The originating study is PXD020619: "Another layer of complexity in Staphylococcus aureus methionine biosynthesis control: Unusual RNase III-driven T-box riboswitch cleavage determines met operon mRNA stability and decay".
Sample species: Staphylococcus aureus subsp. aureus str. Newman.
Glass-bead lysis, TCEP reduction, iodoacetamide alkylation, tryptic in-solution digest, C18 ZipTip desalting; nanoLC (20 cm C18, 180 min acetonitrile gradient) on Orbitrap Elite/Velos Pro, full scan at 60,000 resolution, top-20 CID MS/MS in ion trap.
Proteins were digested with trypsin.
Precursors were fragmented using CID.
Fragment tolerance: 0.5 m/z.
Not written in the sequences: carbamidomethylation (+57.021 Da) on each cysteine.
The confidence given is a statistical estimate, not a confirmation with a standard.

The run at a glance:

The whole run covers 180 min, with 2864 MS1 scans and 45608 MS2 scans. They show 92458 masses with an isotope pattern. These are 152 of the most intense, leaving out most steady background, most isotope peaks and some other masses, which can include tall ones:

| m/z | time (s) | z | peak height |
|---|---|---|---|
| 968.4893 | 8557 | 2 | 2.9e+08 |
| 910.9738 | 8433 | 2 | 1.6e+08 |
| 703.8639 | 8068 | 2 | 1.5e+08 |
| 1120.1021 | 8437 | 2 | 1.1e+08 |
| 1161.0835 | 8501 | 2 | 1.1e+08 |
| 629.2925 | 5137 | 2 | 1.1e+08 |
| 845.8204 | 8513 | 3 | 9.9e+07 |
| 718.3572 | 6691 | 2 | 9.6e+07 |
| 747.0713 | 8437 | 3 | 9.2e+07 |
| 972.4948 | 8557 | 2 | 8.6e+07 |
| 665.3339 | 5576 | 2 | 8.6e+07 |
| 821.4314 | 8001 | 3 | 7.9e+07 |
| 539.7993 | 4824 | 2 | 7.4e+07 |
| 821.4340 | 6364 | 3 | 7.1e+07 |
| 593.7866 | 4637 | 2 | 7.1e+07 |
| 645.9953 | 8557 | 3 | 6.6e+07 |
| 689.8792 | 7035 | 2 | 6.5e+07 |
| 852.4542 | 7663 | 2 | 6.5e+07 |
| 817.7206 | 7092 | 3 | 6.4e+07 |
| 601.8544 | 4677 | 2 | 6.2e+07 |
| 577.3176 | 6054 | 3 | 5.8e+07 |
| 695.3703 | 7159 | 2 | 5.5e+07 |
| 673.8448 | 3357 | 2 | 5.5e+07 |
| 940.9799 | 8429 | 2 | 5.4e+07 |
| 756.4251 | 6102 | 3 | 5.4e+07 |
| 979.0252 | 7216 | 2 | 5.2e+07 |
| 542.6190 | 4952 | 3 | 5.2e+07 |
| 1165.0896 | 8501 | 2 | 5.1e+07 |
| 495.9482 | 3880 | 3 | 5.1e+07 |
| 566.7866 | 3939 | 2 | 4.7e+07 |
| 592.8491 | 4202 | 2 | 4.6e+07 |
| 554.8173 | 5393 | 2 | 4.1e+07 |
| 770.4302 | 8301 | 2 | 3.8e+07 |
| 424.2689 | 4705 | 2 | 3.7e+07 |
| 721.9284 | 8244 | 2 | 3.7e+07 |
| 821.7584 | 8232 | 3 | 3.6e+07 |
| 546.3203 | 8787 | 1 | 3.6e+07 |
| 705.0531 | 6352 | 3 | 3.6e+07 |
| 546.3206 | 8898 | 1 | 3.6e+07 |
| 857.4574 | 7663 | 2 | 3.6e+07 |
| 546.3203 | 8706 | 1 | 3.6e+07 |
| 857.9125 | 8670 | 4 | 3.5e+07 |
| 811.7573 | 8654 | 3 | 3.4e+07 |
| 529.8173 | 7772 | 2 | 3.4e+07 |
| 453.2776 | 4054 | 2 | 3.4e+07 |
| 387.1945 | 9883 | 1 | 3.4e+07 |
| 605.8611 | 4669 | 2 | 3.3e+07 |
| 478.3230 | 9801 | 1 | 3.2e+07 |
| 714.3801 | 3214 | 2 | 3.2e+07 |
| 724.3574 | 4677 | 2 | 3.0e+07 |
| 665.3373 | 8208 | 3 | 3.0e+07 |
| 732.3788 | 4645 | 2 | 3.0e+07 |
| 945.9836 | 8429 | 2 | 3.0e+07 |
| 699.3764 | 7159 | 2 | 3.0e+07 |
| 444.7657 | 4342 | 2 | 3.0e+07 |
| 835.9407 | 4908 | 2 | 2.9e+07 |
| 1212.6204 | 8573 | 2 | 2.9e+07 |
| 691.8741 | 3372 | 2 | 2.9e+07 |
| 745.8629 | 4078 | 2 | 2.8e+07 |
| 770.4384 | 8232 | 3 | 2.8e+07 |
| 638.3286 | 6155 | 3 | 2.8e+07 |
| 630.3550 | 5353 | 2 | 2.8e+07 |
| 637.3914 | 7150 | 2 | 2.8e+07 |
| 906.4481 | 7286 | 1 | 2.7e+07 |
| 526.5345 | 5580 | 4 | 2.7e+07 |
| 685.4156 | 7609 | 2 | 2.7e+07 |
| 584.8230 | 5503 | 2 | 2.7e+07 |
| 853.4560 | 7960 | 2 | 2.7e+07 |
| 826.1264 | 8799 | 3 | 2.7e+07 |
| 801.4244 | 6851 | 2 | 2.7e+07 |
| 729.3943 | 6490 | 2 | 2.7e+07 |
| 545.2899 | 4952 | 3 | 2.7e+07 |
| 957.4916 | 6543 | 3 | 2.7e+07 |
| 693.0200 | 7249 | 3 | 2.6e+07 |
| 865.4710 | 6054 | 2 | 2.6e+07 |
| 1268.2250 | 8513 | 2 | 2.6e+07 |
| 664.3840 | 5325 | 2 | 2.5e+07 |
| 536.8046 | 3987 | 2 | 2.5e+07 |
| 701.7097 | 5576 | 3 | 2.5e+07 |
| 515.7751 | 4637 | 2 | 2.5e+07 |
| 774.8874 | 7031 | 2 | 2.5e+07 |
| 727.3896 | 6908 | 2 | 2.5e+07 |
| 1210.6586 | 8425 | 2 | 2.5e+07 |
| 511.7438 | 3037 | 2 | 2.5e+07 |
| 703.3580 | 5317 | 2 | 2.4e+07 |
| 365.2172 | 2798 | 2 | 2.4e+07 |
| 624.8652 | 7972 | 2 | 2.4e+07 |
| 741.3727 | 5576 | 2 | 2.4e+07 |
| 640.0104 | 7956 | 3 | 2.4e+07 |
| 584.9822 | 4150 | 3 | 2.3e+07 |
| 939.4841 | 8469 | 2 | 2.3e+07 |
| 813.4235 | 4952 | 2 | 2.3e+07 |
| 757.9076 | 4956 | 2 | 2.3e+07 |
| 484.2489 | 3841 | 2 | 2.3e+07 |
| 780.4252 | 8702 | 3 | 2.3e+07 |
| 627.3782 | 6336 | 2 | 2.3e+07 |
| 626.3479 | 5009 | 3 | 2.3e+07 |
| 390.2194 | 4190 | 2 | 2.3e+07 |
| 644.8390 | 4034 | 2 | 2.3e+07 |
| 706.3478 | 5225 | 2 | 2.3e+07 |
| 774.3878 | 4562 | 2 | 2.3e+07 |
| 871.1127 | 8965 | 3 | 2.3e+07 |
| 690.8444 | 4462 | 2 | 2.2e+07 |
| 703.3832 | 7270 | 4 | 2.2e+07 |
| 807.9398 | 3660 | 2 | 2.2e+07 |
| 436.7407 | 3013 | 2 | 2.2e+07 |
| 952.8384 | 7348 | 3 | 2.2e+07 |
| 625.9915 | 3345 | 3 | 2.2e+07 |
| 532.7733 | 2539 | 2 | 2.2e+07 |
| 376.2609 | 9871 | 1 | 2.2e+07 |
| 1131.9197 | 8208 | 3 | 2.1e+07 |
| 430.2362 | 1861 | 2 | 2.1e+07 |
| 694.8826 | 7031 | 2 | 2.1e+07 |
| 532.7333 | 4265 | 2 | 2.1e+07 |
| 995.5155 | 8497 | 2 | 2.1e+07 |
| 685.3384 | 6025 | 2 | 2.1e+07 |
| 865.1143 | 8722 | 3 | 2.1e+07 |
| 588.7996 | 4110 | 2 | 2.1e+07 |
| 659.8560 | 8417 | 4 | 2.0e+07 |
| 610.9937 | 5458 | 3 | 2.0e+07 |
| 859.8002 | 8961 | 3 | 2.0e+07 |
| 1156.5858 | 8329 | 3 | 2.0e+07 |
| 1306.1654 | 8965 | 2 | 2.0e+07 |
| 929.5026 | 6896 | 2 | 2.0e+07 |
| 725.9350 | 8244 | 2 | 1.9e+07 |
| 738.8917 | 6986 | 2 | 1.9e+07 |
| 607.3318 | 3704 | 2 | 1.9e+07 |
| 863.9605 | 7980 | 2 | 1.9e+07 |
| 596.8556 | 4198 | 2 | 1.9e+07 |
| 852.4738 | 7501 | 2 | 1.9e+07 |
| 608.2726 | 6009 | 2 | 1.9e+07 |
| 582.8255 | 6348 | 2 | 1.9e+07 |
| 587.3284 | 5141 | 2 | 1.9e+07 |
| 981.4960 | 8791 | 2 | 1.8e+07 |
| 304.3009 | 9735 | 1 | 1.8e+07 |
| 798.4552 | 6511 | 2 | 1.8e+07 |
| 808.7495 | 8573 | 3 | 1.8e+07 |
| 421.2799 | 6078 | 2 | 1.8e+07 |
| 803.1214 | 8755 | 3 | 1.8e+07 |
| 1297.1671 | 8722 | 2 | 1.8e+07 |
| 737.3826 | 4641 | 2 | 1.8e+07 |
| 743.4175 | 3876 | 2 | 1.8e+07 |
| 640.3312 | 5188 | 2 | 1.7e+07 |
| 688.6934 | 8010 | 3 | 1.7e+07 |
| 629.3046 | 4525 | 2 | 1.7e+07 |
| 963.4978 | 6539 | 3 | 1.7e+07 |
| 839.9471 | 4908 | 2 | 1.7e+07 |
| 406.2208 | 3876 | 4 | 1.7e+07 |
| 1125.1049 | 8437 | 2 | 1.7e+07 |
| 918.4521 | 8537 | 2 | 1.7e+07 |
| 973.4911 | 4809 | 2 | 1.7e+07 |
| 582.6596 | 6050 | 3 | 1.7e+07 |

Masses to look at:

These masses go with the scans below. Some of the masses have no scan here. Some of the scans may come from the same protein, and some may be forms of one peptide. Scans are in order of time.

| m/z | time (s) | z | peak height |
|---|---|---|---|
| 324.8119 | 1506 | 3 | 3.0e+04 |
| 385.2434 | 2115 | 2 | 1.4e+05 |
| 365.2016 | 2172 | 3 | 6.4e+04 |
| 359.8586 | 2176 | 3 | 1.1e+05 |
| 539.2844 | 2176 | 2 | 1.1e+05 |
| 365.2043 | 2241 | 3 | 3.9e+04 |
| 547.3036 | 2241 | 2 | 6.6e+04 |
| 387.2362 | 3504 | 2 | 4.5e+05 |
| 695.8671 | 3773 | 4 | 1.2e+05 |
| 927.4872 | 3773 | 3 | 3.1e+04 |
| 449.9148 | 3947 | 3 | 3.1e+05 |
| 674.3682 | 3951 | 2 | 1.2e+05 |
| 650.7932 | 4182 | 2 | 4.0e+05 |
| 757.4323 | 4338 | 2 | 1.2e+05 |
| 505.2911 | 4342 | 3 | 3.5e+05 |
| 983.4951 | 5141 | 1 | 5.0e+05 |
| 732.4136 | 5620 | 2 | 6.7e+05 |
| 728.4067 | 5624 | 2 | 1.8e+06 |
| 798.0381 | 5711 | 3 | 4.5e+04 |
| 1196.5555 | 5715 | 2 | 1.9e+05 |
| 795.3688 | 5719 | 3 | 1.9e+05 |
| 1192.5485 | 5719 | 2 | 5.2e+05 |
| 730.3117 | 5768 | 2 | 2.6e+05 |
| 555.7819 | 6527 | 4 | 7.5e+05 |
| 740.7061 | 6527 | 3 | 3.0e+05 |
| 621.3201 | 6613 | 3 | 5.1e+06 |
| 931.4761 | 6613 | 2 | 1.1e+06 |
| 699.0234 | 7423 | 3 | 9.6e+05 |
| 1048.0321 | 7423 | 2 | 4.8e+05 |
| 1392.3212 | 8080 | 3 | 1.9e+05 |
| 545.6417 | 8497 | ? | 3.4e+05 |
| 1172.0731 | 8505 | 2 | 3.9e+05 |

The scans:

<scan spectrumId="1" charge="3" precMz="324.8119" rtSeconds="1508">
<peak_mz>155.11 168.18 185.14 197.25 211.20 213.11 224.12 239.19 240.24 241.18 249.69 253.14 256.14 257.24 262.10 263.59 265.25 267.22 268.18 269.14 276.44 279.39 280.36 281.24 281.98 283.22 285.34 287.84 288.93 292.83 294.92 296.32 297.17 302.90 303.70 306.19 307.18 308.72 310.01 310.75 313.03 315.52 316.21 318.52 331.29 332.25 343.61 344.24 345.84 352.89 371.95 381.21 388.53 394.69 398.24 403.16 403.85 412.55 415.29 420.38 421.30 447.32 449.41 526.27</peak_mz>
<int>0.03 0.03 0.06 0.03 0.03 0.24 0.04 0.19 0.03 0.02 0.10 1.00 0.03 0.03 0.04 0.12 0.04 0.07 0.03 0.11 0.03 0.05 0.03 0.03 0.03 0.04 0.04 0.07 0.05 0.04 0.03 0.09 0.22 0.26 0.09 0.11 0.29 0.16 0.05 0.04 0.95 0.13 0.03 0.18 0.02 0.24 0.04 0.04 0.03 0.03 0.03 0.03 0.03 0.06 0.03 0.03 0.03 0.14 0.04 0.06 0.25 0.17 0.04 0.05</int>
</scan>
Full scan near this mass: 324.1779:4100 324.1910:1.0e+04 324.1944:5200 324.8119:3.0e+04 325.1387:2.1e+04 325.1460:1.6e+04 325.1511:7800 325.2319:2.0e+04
Top hit: MHEQDFR(+10.01) 98%
From: Uncharacterized protein (NWMN_0647, A0A0H3K6N5)
Peak annotations: 185.14 -> y1 | 263.59 -> b4²⁺ | 269.14 -> b2 | 332.25 -> y2 | 398.24 -> b3 | 421.30 -> y6²⁺ | 447.32 -> y3 | 526.27 -> b4

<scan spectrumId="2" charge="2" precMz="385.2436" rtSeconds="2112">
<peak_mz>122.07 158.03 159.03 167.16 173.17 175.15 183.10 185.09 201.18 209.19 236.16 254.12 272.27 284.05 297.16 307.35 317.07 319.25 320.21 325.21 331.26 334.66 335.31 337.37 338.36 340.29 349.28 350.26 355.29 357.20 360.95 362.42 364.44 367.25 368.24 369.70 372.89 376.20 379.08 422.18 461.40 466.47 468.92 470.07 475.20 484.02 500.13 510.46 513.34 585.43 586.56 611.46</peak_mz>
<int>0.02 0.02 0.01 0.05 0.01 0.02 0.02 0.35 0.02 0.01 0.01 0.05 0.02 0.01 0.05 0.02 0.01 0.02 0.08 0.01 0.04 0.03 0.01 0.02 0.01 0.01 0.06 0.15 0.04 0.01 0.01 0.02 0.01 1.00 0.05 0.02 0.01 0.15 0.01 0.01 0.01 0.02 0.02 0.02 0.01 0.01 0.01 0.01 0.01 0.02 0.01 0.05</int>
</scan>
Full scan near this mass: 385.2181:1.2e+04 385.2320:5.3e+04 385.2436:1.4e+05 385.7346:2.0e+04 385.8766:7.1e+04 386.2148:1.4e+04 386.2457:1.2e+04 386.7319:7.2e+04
Top hit: none found

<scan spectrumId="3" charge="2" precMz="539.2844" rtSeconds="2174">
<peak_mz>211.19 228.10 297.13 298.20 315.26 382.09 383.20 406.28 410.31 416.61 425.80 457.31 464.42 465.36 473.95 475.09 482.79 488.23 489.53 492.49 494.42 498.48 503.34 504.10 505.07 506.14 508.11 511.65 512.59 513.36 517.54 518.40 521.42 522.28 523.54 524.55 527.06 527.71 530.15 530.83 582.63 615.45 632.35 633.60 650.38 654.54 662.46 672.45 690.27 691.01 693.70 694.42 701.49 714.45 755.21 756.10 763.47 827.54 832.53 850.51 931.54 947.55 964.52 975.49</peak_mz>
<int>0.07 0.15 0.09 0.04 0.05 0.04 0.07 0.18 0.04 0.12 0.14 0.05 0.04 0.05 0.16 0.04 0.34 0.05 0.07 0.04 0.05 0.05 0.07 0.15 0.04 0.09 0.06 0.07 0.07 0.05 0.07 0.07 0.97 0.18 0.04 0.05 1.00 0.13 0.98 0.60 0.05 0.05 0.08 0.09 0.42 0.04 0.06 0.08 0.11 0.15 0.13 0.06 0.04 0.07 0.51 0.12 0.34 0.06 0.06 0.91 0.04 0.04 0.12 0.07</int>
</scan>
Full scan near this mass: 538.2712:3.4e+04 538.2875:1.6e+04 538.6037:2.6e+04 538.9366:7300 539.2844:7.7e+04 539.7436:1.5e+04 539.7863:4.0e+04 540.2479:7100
Top hit: LNSIEDMKK 99%
From: pyridoxal kinase (thiD, A0A0H3K777)
Peak annotations: 211.19 -> b2-NH3 | 228.10 -> b2 | 297.13 -> b3-H2O | 315.26 -> b3 | 406.28 -> y3 | 410.31 -> b4-H2O | 425.80 -> y7²⁺ | 473.95 -> y8-H2O²⁺ | 482.79 -> y8²⁺ | 503.34 -> y4-H2O | 521.42 -> y4 | 522.28 -> y4 13C | 530.15 -> parent-H2O²⁺ | 632.35 -> y5-H2O | 650.38 -> y5 | 672.45 -> b6 | 763.47 -> y6 | 832.53 -> y7-H2O | 850.51 -> y7 | 931.54 -> b8 | 947.55 -> y8-NH3 | 964.52 -> y8

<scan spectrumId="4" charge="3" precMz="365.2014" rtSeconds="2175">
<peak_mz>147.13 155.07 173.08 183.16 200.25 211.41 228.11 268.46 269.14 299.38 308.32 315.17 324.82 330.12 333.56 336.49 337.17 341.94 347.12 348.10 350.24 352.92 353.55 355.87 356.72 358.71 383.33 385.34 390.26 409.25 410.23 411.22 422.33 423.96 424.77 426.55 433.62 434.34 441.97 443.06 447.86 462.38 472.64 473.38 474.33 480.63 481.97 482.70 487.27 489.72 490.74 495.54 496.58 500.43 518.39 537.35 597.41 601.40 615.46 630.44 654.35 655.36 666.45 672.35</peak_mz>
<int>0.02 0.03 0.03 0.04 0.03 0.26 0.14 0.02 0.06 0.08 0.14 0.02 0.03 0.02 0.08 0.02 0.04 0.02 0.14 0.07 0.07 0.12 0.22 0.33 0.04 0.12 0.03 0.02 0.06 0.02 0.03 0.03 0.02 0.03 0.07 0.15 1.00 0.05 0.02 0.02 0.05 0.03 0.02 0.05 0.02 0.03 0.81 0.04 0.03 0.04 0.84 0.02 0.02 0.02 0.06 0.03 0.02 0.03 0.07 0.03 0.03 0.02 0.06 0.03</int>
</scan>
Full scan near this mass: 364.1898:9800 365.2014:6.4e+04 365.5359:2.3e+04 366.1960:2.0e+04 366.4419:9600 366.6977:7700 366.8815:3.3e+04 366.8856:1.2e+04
Compared with scan 3, this peptide measures about 16.03 Da heavier. Shared peaks include that scan's b2, b3 and b6. Shifted by that mass, divided by the ion's charge: scan 3's y3 to 422.33, y4 to 537.35, y5 to 666.45, y7²⁺ to 433.62, y8²⁺ to 490.74.
Top hit: LNSIEDMK(+8.01)K(+8.01) 99%
From: pyridoxal kinase (thiD, A0A0H3K777)
Peak annotations: 155.07 -> y1 | 228.11 -> b2 | 315.17 -> b3 | 422.33 -> y3 | 433.62 -> y7²⁺ | 481.97 -> y8-H2O²⁺ | 490.74 -> y8²⁺ | 537.35 -> y4 | 666.45 -> y5 | 672.35 -> b6

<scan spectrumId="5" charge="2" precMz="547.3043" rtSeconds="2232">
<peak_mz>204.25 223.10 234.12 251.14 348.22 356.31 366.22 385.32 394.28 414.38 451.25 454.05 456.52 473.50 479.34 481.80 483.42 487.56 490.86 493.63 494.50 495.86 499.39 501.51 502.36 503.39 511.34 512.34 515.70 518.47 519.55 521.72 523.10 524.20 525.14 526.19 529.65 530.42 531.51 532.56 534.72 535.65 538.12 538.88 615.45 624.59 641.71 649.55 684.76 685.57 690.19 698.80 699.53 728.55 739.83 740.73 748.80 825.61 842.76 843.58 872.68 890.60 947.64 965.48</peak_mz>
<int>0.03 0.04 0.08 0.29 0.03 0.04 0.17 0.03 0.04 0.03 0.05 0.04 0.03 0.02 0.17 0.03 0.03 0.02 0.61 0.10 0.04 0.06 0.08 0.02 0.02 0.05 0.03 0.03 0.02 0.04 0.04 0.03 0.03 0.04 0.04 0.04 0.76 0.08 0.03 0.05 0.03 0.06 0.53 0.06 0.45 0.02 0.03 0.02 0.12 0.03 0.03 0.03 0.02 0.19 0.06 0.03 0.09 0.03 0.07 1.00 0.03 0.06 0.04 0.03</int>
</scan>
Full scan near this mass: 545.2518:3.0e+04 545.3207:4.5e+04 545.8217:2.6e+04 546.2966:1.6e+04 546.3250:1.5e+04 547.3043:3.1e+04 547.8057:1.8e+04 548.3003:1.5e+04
Top hit: LHDIPNTVGK 99%
From: Orotidine 5'-phosphate decarboxylase (pyrF, A6QGA5)
Peak annotations: 204.25 -> y2 | 251.14 -> b2 | 348.22 -> b3-H2O | 366.22 -> b3 | 479.34 -> b4 | 490.86 -> y9²⁺ | 518.47 -> y5 | 538.12 -> parent-H2O²⁺ | 615.45 -> y6 | 728.55 -> y7 | 825.61 -> y8-H2O | 843.58 -> y8 | 890.60 -> b8 | 947.64 -> b9

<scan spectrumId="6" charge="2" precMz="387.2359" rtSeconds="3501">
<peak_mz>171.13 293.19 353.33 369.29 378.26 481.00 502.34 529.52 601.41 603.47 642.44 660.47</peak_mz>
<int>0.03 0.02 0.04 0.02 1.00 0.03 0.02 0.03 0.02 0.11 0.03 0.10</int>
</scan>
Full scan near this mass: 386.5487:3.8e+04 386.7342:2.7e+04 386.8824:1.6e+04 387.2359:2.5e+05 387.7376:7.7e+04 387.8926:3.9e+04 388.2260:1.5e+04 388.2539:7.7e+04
Top hit: LGTSFLK(+8.01) 98%
From: Orotidine 5'-phosphate decarboxylase (pyrF, A6QGA5)
Peak annotations: 171.13 -> b2 | 293.19 -> y5-H2O²⁺ | 378.26 -> parent-H2O²⁺ | 502.34 -> y4 | 601.41 -> b6-H2O | 603.47 -> y5 | 642.44 -> y6-H2O | 660.47 -> y6

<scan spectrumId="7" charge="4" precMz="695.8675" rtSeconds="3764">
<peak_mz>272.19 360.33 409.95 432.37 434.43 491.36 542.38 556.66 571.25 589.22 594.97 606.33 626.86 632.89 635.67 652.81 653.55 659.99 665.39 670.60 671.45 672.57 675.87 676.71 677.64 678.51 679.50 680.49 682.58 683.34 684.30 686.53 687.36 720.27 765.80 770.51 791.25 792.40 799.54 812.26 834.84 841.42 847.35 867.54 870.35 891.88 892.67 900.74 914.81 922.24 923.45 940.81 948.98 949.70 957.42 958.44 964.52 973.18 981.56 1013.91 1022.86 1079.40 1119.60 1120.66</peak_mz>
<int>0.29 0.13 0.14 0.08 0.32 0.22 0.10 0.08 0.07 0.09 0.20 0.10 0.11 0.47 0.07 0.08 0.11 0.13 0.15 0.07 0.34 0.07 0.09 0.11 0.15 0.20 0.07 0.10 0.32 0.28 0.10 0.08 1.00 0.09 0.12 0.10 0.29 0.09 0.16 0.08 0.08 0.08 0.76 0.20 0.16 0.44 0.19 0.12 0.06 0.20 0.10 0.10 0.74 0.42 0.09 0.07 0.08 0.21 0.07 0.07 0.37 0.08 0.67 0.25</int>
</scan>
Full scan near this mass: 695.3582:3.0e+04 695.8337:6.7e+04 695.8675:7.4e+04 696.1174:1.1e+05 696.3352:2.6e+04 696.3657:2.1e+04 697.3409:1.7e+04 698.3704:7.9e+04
Top hit: QLGSTHIVVGR(+10.01)PITQSDNPVESYHK(+8.01) 99%
From: Orotidine 5'-phosphate decarboxylase (pyrF, A6QGA5)
Peak annotations: 434.43 -> y7²⁺ | 491.36 -> y8²⁺ | 542.38 -> y4 | 606.33 -> b6-H2O | 671.45 -> y5 | 672.57 -> y5 13C | 770.51 -> y6 | 799.54 -> b15²⁺ | 812.26 -> y14²⁺ | 847.35 -> y23³⁺ | 867.54 -> y7 | 900.74 -> b17²⁺ | 957.42 -> b18²⁺ | 973.18 -> y17²⁺ | 981.56 -> y8 | 1022.86 -> y18²⁺

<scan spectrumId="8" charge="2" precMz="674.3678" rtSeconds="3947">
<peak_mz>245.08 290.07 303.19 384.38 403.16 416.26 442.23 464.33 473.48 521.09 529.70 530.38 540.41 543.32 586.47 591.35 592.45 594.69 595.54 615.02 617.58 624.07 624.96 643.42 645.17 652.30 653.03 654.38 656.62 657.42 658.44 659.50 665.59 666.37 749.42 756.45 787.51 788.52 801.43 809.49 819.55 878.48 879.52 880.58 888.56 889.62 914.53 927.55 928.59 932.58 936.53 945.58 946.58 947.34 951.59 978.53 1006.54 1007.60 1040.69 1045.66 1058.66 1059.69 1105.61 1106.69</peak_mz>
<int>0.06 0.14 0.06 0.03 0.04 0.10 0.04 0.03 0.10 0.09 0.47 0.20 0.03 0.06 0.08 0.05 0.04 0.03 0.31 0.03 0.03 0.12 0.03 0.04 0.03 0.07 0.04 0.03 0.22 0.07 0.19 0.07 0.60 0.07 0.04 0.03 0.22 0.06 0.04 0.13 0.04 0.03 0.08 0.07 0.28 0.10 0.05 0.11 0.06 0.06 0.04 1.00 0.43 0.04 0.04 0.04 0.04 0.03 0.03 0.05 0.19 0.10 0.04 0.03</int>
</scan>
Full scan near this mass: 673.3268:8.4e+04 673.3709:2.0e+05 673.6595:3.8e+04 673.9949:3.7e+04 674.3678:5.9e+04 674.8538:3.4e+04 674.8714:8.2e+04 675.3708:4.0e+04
Top hit: TGMLGTEEIIKR 99%
From: pyridoxal kinase (thiD, A0A0H3K777)
Peak annotations: 290.07 -> b3 | 303.19 -> y2 | 403.16 -> b4 | 416.26 -> y3 | 442.23 -> b5-H2O | 473.48 -> y8²⁺ | 521.09 -> y9-H2O²⁺ | 529.70 -> y9²⁺ | 543.32 -> b6-H2O | 595.54 -> y10²⁺ | 624.07 -> y11²⁺ | 658.44 -> y5 | 659.50 -> y5 13C | 665.59 -> parent-H2O²⁺ | 787.51 -> y6 | 788.52 -> y6 13C | 801.43 -> b8-H2O | 888.56 -> y7 | 889.62 -> y7 13C | 914.53 -> b9-H2O | 927.55 -> y8-H2O | 932.58 -> b9 | 945.58 -> y8 | 946.58 -> y8 13C | 1040.69 -> y9-H2O | 1045.66 -> b10 | 1058.66 -> y9 | 1059.69 -> y9 13C

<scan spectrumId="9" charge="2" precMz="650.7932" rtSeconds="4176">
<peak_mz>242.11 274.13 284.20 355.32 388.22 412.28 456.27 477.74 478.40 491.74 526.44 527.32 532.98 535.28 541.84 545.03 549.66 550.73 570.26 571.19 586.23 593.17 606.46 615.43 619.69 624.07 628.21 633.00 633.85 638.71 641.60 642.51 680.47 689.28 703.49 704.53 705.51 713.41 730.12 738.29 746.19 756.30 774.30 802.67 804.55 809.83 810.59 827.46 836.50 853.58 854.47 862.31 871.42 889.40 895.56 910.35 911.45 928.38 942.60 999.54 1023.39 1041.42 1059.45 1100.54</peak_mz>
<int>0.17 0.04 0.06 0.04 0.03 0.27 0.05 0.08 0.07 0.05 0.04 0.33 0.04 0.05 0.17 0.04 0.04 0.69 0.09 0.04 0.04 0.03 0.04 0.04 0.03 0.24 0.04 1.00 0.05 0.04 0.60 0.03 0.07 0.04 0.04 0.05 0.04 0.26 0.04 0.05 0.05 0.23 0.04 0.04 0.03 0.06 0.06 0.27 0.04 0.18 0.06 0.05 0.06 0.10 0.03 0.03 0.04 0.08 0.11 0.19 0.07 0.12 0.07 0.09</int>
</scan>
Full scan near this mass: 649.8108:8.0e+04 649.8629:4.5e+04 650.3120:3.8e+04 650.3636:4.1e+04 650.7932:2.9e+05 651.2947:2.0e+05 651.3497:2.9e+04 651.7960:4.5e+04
Top hit: EATGDNWDGLGR(+10.01) 99%
From: Probable quinol oxidase subunit 1 (qoxB, Q99V37)
Peak annotations: 242.11 -> y2 | 274.13 -> a3 | 284.20 -> b3-H2O | 355.32 -> y3 | 412.28 -> y4 | 456.27 -> b5-H2O | 527.32 -> y5 | 541.84 -> y10-H2O²⁺ | 550.73 -> y10²⁺ | 570.26 -> b6-H2O | 641.60 -> parent-H2O²⁺ | 713.41 -> y6 | 756.30 -> b7-H2O | 774.30 -> b7 | 827.46 -> y7 | 871.42 -> b8-H2O | 889.40 -> b8 | 928.38 -> b9-H2O | 942.60 -> y8 | 999.54 -> y9 | 1041.42 -> b10-H2O | 1059.45 -> b10 | 1100.54 -> y10

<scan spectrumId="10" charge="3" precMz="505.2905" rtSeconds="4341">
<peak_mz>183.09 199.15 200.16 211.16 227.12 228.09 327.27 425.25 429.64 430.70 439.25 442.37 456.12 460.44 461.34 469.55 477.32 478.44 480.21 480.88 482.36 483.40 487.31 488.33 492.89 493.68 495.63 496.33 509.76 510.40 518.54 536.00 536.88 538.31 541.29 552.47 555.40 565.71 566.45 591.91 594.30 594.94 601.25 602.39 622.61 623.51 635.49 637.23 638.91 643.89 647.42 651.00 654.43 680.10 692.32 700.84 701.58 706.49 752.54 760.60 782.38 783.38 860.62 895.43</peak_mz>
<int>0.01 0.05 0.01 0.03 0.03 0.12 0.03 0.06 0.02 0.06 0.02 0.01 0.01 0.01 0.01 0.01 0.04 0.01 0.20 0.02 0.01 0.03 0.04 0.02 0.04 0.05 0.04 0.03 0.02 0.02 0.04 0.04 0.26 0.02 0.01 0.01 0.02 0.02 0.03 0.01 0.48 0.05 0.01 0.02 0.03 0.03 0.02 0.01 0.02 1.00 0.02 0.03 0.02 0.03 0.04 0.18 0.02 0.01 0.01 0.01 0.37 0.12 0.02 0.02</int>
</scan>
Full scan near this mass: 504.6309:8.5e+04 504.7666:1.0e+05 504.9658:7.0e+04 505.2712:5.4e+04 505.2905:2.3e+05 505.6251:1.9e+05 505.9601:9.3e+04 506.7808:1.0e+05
Top hit: LNVDLVNVHAAGGVK(+8.01) 99%
From: Orotidine 5'-phosphate decarboxylase (pyrF, A6QGA5)
Peak annotations: 228.09 -> b2 | 327.27 -> b3 | 430.70 -> y9²⁺ | 480.21 -> y10²⁺ | 536.88 -> y11²⁺ | 594.30 -> y12²⁺ | 643.89 -> y13²⁺ | 647.42 -> y7 | 700.84 -> y14²⁺

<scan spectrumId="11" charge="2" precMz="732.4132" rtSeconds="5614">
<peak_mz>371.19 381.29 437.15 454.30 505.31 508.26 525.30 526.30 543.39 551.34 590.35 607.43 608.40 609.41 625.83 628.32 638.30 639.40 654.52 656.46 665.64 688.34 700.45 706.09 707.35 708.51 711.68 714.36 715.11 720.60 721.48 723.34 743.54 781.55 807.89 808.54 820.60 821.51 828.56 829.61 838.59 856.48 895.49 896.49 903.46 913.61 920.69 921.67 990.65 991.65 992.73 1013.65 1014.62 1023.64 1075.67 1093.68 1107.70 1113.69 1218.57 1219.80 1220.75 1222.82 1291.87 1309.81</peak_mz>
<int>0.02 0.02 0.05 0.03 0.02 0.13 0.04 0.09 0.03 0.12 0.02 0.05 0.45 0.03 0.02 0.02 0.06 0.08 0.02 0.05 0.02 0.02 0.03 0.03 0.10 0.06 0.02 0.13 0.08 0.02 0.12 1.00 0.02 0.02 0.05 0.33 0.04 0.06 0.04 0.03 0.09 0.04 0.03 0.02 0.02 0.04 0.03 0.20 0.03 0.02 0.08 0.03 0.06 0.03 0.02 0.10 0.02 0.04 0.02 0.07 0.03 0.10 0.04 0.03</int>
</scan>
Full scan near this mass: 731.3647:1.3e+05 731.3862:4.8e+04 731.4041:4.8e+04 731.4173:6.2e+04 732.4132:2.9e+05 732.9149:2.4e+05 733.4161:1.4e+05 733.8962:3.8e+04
Top hit: QLETALSIGPDAIK(+8.01) 99%
From: pyridoxal kinase (thiD, A0A0H3K777)
Peak annotations: 371.19 -> b3 | 525.30 -> b5-H2O | 526.30 -> b5-NH3 | 543.39 -> b5 | 551.34 -> y5 | 608.40 -> y6 | 609.41 -> y6 13C | 639.40 -> b6-NH3 | 656.46 -> b6 | 721.48 -> y7 | 723.34 -> parent-H2O²⁺ | 743.54 -> b7 | 808.54 -> y8 | 828.56 -> a8 | 838.59 -> b8-H2O | 856.48 -> b8 | 895.49 -> b9-H2O | 913.61 -> b9 | 921.67 -> y9 | 1075.67 -> y11-H2O | 1093.68 -> y11 | 1107.70 -> b11-H2O | 1222.82 -> y12 | 1309.81 -> b13

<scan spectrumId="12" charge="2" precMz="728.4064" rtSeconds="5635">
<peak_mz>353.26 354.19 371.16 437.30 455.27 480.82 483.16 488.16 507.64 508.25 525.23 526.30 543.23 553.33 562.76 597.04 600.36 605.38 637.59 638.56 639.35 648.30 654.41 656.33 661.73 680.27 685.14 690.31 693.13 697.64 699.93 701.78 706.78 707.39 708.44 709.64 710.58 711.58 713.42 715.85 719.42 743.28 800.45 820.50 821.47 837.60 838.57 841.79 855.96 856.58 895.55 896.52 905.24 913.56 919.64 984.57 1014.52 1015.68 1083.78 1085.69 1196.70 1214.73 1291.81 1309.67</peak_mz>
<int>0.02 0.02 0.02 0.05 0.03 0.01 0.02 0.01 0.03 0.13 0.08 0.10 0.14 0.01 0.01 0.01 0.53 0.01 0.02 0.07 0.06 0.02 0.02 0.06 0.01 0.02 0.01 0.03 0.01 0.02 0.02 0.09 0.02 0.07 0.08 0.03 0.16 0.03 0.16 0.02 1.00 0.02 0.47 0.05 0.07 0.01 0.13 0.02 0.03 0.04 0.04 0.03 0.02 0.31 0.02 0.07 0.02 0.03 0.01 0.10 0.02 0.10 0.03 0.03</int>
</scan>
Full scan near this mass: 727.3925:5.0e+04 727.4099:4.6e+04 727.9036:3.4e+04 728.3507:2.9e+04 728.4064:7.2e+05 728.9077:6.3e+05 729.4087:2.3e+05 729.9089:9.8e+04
Relative to scan 11, this peptide measures about 8.01 Da lighter. The peaks in common include that scan's b6, b7, b8 and b13. Moved by the same mass: that scan's y6 to 600.36, y7 to 713.42, y8 to 800.45, y9 to 913.56, y11 to 1085.69.
Top hit: QLETALSIGPDAIK 99%
From: pyridoxal kinase (thiD, A0A0H3K777)
Peak annotations: 455.27 -> b4-NH3 | 526.30 -> b5-NH3 or y5-NH3 | 543.23 -> y5 or b5 | 600.36 -> y6 | 656.33 -> b6 | 713.42 -> y7 | 719.42 -> parent-H2O²⁺ | 743.28 -> b7 | 800.45 -> y8 | 838.57 -> b8-H2O | 856.58 -> b8 | 913.56 -> y9 | 984.57 -> y10 | 1085.69 -> y11 | 1214.73 -> y12 | 1291.81 -> b13-H2O | 1309.67 -> b13

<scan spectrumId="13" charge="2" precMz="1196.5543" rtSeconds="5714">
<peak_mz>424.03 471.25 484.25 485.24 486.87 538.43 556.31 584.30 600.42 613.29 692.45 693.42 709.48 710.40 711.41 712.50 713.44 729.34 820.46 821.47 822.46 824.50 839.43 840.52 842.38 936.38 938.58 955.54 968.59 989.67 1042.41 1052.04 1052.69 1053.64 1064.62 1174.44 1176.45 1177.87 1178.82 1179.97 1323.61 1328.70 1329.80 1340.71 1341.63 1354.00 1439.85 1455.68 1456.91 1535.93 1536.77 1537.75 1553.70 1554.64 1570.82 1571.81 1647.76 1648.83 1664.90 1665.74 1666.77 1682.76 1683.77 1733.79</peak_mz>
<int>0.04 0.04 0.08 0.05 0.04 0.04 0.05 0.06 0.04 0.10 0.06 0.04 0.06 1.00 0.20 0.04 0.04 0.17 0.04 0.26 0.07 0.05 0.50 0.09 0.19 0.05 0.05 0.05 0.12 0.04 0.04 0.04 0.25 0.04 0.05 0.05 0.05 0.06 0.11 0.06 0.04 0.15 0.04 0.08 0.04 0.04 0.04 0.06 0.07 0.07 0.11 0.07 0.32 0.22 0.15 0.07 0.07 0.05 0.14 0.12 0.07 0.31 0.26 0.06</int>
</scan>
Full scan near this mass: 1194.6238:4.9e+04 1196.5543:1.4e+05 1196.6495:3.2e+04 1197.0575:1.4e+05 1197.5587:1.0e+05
Top hit: LSDVDEYNQEFNVEPGNSLSK(+8.01) 99%
From: Pur operon repressor (purR, A0A0H3KB19)
Peak annotations: 538.43 -> y5-H2O | 556.31 -> y5 | 600.42 -> y11²⁺ | 613.29 -> y6 | 692.45 -> y7-H2O | 710.40 -> y7 | 711.41 -> y7 13C | 729.34 -> y13²⁺ | 821.47 -> y8-H2O | 839.43 -> y8 | 840.52 -> y8 13C | 936.38 -> b8 | 938.58 -> y9 | 989.67 -> y17²⁺ | 1052.69 -> y10 | 1053.64 -> y10 13C | 1064.62 -> b9 | 1176.45 -> b10-NH3 | 1323.61 -> b11-NH3 | 1328.70 -> y12 | 1329.80 -> y12 13C | 1340.71 -> b11 | 1341.63 -> b11 13C | 1536.77 -> b13-NH3 | 1537.75 -> b13-NH3 13C | 1553.70 -> b13 | 1554.64 -> b13 13C | 1570.82 -> y14 | 1571.81 -> y14 13C | 1682.76 -> b14 | 1683.77 -> b14 13C | 1733.79 -> y15

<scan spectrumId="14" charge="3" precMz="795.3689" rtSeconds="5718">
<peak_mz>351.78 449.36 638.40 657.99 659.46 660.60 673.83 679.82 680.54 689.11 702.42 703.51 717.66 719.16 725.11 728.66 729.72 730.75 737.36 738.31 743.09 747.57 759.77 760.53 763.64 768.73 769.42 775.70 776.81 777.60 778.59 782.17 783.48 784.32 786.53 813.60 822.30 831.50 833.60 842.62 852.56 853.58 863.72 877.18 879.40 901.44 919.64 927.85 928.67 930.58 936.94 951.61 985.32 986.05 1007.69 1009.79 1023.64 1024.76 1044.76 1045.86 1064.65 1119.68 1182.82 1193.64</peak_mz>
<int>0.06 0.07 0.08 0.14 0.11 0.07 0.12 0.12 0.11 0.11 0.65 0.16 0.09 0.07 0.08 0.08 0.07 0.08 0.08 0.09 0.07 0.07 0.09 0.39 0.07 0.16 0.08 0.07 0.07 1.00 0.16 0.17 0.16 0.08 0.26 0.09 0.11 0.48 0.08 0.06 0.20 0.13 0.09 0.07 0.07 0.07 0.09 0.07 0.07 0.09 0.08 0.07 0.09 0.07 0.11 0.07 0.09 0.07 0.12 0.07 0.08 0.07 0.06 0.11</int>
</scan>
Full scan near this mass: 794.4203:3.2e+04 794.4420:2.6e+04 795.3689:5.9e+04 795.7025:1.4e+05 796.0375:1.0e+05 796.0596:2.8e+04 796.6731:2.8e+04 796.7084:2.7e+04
Compared with scan 13, the neutral mass is about 8.01 Da lighter. Recurring here: that scan's b9. Shifted by that mass, divided by the ion's charge: scan 13's y7 to 702.42, y8 to 831.50, y9 to 930.58, y10 to 1044.76, y13²⁺ to 725.11.
Top hit: LSDVDEYNQEFNVEPGNSLSK 99%
From: Pur operon repressor (purR, A0A0H3KB19)
Peak annotations: 351.78 -> y7²⁺ | 659.46 -> b6 | 702.42 -> y7 | 703.51 -> y7 13C | 725.11 -> y13²⁺ | 777.60 -> b13²⁺ | 782.17 -> y14²⁺ | 813.60 -> y8-H2O | 822.30 -> b7 | 831.50 -> y8 | 863.72 -> y15²⁺ | 930.58 -> y9 | 1044.76 -> y10 | 1045.86 -> y10 13C | 1064.65 -> b9 | 1119.68 -> b20²⁺ | 1193.64 -> b10

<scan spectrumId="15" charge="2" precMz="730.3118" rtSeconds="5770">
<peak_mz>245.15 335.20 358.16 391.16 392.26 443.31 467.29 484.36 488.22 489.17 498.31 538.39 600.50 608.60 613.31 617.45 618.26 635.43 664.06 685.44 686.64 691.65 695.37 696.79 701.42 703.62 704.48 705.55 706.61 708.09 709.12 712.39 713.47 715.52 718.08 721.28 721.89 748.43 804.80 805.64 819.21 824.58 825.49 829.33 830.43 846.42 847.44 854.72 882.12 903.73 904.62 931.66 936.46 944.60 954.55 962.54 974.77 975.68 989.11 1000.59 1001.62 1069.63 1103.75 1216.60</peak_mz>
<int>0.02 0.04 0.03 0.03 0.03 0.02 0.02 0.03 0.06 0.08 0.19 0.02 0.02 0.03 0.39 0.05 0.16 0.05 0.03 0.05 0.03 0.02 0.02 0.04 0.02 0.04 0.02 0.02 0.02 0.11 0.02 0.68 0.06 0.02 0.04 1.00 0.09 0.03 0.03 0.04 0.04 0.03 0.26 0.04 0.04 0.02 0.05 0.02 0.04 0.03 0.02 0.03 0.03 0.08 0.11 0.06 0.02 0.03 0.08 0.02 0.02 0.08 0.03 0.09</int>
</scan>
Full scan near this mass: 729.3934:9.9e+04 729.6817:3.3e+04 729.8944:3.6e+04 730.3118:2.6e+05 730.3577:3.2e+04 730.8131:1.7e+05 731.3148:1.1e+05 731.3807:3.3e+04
Top hit: QDFDEIVDYCR 99%
From: Haloacid dehalogenase-like hydrolase (NWMN_1243, A0A0H3K7X2)
Peak annotations: 335.20 -> y2 | 391.16 -> b3 | 488.22 -> b4-H2O | 489.17 -> b4-NH3 | 498.31 -> y3 | 613.31 -> y4 | 618.26 -> b5-NH3 | 635.43 -> b5 | 695.37 -> y5-NH3 | 712.39 -> y5 | 713.47 -> y5 13C | 721.28 -> parent-H2O²⁺ | 748.43 -> b6 | 825.49 -> y6 | 830.43 -> b7-NH3 | 847.44 -> b7 | 936.46 -> y7-H2O | 954.55 -> y7 | 962.54 -> b8 | 1069.63 -> y8 | 1216.60 -> y9

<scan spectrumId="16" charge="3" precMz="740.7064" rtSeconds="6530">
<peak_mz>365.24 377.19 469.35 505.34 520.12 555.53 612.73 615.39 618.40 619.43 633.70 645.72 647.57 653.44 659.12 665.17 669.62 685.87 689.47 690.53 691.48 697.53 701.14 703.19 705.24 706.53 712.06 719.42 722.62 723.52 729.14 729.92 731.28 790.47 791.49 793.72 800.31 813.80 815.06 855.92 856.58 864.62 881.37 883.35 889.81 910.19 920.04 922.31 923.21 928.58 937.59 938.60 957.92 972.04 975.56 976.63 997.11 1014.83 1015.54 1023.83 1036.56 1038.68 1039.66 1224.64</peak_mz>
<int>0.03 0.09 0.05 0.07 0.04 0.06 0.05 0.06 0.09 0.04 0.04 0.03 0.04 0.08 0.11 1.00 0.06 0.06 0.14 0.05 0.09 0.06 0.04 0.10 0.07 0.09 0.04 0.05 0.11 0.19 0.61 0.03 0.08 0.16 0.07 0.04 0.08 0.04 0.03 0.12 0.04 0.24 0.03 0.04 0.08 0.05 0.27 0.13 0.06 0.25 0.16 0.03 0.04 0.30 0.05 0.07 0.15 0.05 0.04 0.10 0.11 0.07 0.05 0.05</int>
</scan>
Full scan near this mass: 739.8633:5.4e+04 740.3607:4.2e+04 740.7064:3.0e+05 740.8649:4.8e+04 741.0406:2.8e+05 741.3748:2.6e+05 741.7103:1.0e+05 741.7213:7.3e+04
Top hit: LNHQQDFIDATFTALKSDR 99%
From: Uncharacterized protein (NWMN_0647, A0A0H3K6N5)
Peak annotations: 365.24 -> b3 | 377.19 -> y3 | 469.35 -> y8²⁺ | 505.34 -> y4 | 555.53 -> y10²⁺ | 618.40 -> y5 | 619.43 -> y5 13C | 665.17 -> y17³⁺ | 669.62 -> y12²⁺ | 689.47 -> y6 | 690.53 -> y6 13C | 703.19 -> y18³⁺ | 719.42 -> b6-NH3 | 790.47 -> y7 | 855.92 -> y15-NH3²⁺ or y15-H2O²⁺ | 864.62 -> y15²⁺ | 883.35 -> b7 | 928.58 -> y16²⁺ | 937.59 -> y8 | 938.60 -> y8 13C | 997.11 -> y17²⁺ | 1023.83 -> b18²⁺ | 1038.68 -> y9 | 1039.66 -> y9 13C | 1224.64 -> y11

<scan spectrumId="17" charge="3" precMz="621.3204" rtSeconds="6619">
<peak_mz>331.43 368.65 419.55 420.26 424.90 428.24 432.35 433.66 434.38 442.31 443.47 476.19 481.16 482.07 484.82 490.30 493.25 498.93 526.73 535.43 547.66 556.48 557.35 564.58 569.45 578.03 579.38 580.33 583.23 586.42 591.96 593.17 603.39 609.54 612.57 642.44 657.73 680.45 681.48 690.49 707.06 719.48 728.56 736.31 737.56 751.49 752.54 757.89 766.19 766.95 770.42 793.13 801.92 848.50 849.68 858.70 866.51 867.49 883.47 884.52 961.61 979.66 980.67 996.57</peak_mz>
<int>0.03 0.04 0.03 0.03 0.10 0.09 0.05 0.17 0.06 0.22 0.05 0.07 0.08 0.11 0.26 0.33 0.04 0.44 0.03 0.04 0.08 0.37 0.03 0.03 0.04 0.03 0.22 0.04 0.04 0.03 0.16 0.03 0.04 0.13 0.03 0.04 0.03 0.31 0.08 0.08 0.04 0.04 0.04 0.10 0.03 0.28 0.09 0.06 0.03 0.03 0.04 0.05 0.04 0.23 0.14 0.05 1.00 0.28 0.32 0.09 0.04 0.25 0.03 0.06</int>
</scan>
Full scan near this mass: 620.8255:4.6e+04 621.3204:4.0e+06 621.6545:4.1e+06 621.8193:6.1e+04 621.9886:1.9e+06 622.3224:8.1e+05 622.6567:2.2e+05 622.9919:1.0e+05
Compared with scan 16, the neutral mass is about 358.16 Da lighter. Shared peaks include scan 16's b7. Moved by the same mass, divided by the ion's charge: that scan's y7 to 432.35 (y4 here), y8 to 579.38 (y5 here), y9 to 680.45 (y6 here), y11 to 866.51 (y8 here), y12²⁺ to 490.30 (y9²⁺ here).
Top hit: LNHQQDFIDATFTALK 99%
From: Uncharacterized protein (NWMN_0647, A0A0H3K6N5)
Peak annotations: 424.90 -> y8-H2O²⁺ | 432.35 -> y4 | 442.31 -> b7²⁺ | 490.30 -> y9²⁺ | 493.25 -> b4 | 498.93 -> b8²⁺ | 556.48 -> b9²⁺ | 579.38 -> y5 | 580.33 -> y5 13C | 591.96 -> b10²⁺ | 603.39 -> b5-H2O | 642.44 -> b11²⁺ | 680.45 -> y6 | 681.48 -> y6 13C | 736.31 -> b6 | 751.49 -> y7 | 752.54 -> y7 13C | 801.92 -> b14²⁺ | 848.50 -> y8-H2O | 849.68 -> y8-H2O 13C | 866.51 -> y8 | 867.49 -> y8 13C | 883.47 -> b7 | 884.52 -> b7 13C | 961.61 -> y9-H2O | 979.66 -> y9 | 980.67 -> y9 13C | 996.57 -> b8

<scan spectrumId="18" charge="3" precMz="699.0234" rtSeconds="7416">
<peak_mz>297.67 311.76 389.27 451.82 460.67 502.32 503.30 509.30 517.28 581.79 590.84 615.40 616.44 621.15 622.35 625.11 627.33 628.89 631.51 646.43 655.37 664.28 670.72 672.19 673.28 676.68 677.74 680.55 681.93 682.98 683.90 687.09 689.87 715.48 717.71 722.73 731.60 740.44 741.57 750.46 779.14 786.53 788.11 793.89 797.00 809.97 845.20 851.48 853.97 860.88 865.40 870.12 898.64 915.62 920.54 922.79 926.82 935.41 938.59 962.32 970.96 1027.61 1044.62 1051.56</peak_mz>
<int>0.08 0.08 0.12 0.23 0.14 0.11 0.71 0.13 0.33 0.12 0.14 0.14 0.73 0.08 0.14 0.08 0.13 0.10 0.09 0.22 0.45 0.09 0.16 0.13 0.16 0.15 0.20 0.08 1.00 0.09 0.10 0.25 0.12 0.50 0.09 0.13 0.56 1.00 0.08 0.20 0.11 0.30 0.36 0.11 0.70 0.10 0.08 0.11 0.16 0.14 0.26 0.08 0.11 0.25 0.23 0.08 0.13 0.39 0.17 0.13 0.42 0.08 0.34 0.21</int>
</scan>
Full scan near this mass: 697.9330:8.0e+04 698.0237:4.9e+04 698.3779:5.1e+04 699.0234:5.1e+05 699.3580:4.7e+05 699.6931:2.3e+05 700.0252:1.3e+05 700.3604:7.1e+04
Top hit: HEQNIQTSIEEAVLNYAK(+8.01) 99%
From: Orotidine 5'-phosphate decarboxylase (pyrF, A6QGA5)
Peak annotations: 311.76 -> b5²⁺ | 389.27 -> y3 | 503.30 -> y4 | 509.30 -> b4 | 517.28 -> b9-H2O²⁺ | 590.84 -> b10²⁺ | 616.44 -> y5 | 622.35 -> b5 | 646.43 -> b11-H2O²⁺ | 655.37 -> b11²⁺ | 681.93 -> b12-H2O²⁺ | 715.48 -> y6 | 731.60 -> b13-H2O²⁺ | 740.44 -> b13²⁺ | 750.46 -> b6 | 786.53 -> y7 | 788.11 -> b14-H2O²⁺ | 797.00 -> b14²⁺ | 851.48 -> b7 | 853.97 -> b15²⁺ | 915.62 -> y8 | 920.54 -> b8-H2O | 935.41 -> b16²⁺ | 938.59 -> b8 | 970.96 -> b17²⁺ | 1027.61 -> y9-NH3 | 1044.62 -> y9 | 1051.56 -> b9

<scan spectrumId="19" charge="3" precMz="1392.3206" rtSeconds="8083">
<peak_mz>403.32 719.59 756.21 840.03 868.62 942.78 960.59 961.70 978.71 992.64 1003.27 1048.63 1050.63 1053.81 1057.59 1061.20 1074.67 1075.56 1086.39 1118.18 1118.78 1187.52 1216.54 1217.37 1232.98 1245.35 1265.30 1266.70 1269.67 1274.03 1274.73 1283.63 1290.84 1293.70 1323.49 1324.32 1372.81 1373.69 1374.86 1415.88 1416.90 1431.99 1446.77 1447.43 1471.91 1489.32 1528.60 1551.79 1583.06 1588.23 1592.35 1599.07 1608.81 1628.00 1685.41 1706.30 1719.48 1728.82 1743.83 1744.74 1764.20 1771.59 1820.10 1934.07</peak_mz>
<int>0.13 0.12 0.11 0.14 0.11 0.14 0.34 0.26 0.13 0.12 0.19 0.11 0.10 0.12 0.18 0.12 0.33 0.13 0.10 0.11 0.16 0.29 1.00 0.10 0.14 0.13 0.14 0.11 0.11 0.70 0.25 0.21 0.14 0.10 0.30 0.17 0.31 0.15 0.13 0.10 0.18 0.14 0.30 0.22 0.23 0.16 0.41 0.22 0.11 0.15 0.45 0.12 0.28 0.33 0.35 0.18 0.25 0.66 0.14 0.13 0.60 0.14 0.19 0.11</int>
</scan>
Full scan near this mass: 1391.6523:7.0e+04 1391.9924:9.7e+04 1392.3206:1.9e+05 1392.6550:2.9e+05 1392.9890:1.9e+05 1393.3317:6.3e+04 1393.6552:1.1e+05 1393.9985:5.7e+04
Top hit: AGEVYEASNAQYFVVDPVMVCKGEDEVLN(+0.98)PGNTEAMIK 30% or AGEVYEASNAQYFVVDPVMVCKGEDEVLNPGN(+0.98)TEAMIK 5%
The fragments leave the site open.
From: pyridoxal kinase (thiD, A0A0H3K777), if the peptide is right
Peak annotations for the leading candidate: 960.59 -> y9 | 961.70 -> y9 13C | 1057.59 -> y10-H2O | 1118.78 -> y20²⁺ | 1216.54 -> y22²⁺ | 1269.67 -> y12-H2O | 1274.03 -> y23²⁺ | 1283.63 -> b12 | 1323.49 -> y24²⁺ | 1372.81 -> y25²⁺ | 1416.90 -> y13 | 1446.77 -> y26²⁺ | 1528.60 -> y27²⁺ | 1592.35 -> y28²⁺ | 1628.00 -> y29²⁺ | 1719.48 -> y31-H2O²⁺ | 1743.83 -> b16 | 1744.74 -> b16 13C | 1764.20 -> y32²⁺

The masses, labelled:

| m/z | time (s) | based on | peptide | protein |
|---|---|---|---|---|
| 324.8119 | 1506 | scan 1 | MHEQDFR(+10.01) | Uncharacterized protein (A0A0H3K6N5) |
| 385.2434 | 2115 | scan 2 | not assigned | - |
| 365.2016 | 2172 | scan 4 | LNSIEDMK(+8.01)K(+8.01) | thiD |
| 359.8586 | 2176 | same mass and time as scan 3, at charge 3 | LNSIEDMKK | thiD |
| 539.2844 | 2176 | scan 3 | LNSIEDMKK | thiD |
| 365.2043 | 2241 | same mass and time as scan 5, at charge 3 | LHDIPNTVGK | pyrF |
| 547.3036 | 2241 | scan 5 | LHDIPNTVGK | pyrF |
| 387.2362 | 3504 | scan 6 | LGTSFLK(+8.01) | pyrF |
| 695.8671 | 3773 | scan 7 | QLGSTHIVVGR(+10.01)PITQSDNPVESYHK(+8.01) | pyrF |
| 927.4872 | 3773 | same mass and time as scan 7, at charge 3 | QLGSTHIVVGR(+10.01)PITQSDNPVESYHK(+8.01) | pyrF |
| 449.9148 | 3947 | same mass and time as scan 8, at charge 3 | TGMLGTEEIIKR | thiD |
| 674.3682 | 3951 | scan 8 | TGMLGTEEIIKR | thiD |
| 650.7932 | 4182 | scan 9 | EATGDNWDGLGR(+10.01) | qoxB |
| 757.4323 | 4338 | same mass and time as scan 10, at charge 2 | LNVDLVNVHAAGGVK(+8.01) | pyrF |
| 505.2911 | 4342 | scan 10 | LNVDLVNVHAAGGVK(+8.01) | pyrF |
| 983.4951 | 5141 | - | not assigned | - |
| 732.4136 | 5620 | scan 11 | QLETALSIGPDAIK(+8.01) | thiD |
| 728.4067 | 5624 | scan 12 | QLETALSIGPDAIK | thiD |
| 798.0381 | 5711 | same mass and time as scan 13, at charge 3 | LSDVDEYNQEFNVEPGNSLSK(+8.01) | purR |
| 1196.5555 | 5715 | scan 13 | LSDVDEYNQEFNVEPGNSLSK(+8.01) | purR |
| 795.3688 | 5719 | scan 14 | LSDVDEYNQEFNVEPGNSLSK | purR |
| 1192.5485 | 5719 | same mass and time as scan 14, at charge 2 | LSDVDEYNQEFNVEPGNSLSK | purR |
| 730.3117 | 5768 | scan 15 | QDFDEIVDYCR | Haloacid dehalogenase-like hydrolase (A0A0H3K7X2) |
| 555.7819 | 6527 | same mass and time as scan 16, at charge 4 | LNHQQDFIDATFTALKSDR | Uncharacterized protein (A0A0H3K6N5) |
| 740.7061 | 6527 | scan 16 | LNHQQDFIDATFTALKSDR | Uncharacterized protein (A0A0H3K6N5) |
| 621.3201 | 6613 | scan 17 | LNHQQDFIDATFTALK | Uncharacterized protein (A0A0H3K6N5) |
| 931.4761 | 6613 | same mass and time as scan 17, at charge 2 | LNHQQDFIDATFTALK | Uncharacterized protein (A0A0H3K6N5) |
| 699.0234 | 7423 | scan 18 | HEQNIQTSIEEAVLNYAK(+8.01) | pyrF |
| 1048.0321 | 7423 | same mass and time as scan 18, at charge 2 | HEQNIQTSIEEAVLNYAK(+8.01) | pyrF |
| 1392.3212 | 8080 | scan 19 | AGEVYEASNAQYFVVDPVMVCKGEDEVLN(+0.98)PGNTEAMIK (only a guess) | thiD, if the peptide is right |
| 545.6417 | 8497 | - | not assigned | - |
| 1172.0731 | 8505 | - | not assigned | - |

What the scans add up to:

- Scans 1, 16 and 17: 3 peptides of Uncharacterized protein (NWMN_0647, A0A0H3K6N5). These scans cover residues 1-7 and 61-79 of its 99 residues.
- Scans 3, 4, 8, 11 and 12: 3 peptides of pyridoxal kinase (thiD, A0A0H3K777). These scans cover residues 64-89 and 152-160 of its 276 residues. Scan 19 may belong here too.
- Scans 5, 6, 7, 10 and 18: 5 peptides of Orotidine 5'-phosphate decarboxylase (pyrF, A6QGA5). These scans cover residues 61-70, 78-92, 126-143, 167-173 and 199-223 of its 230 residues.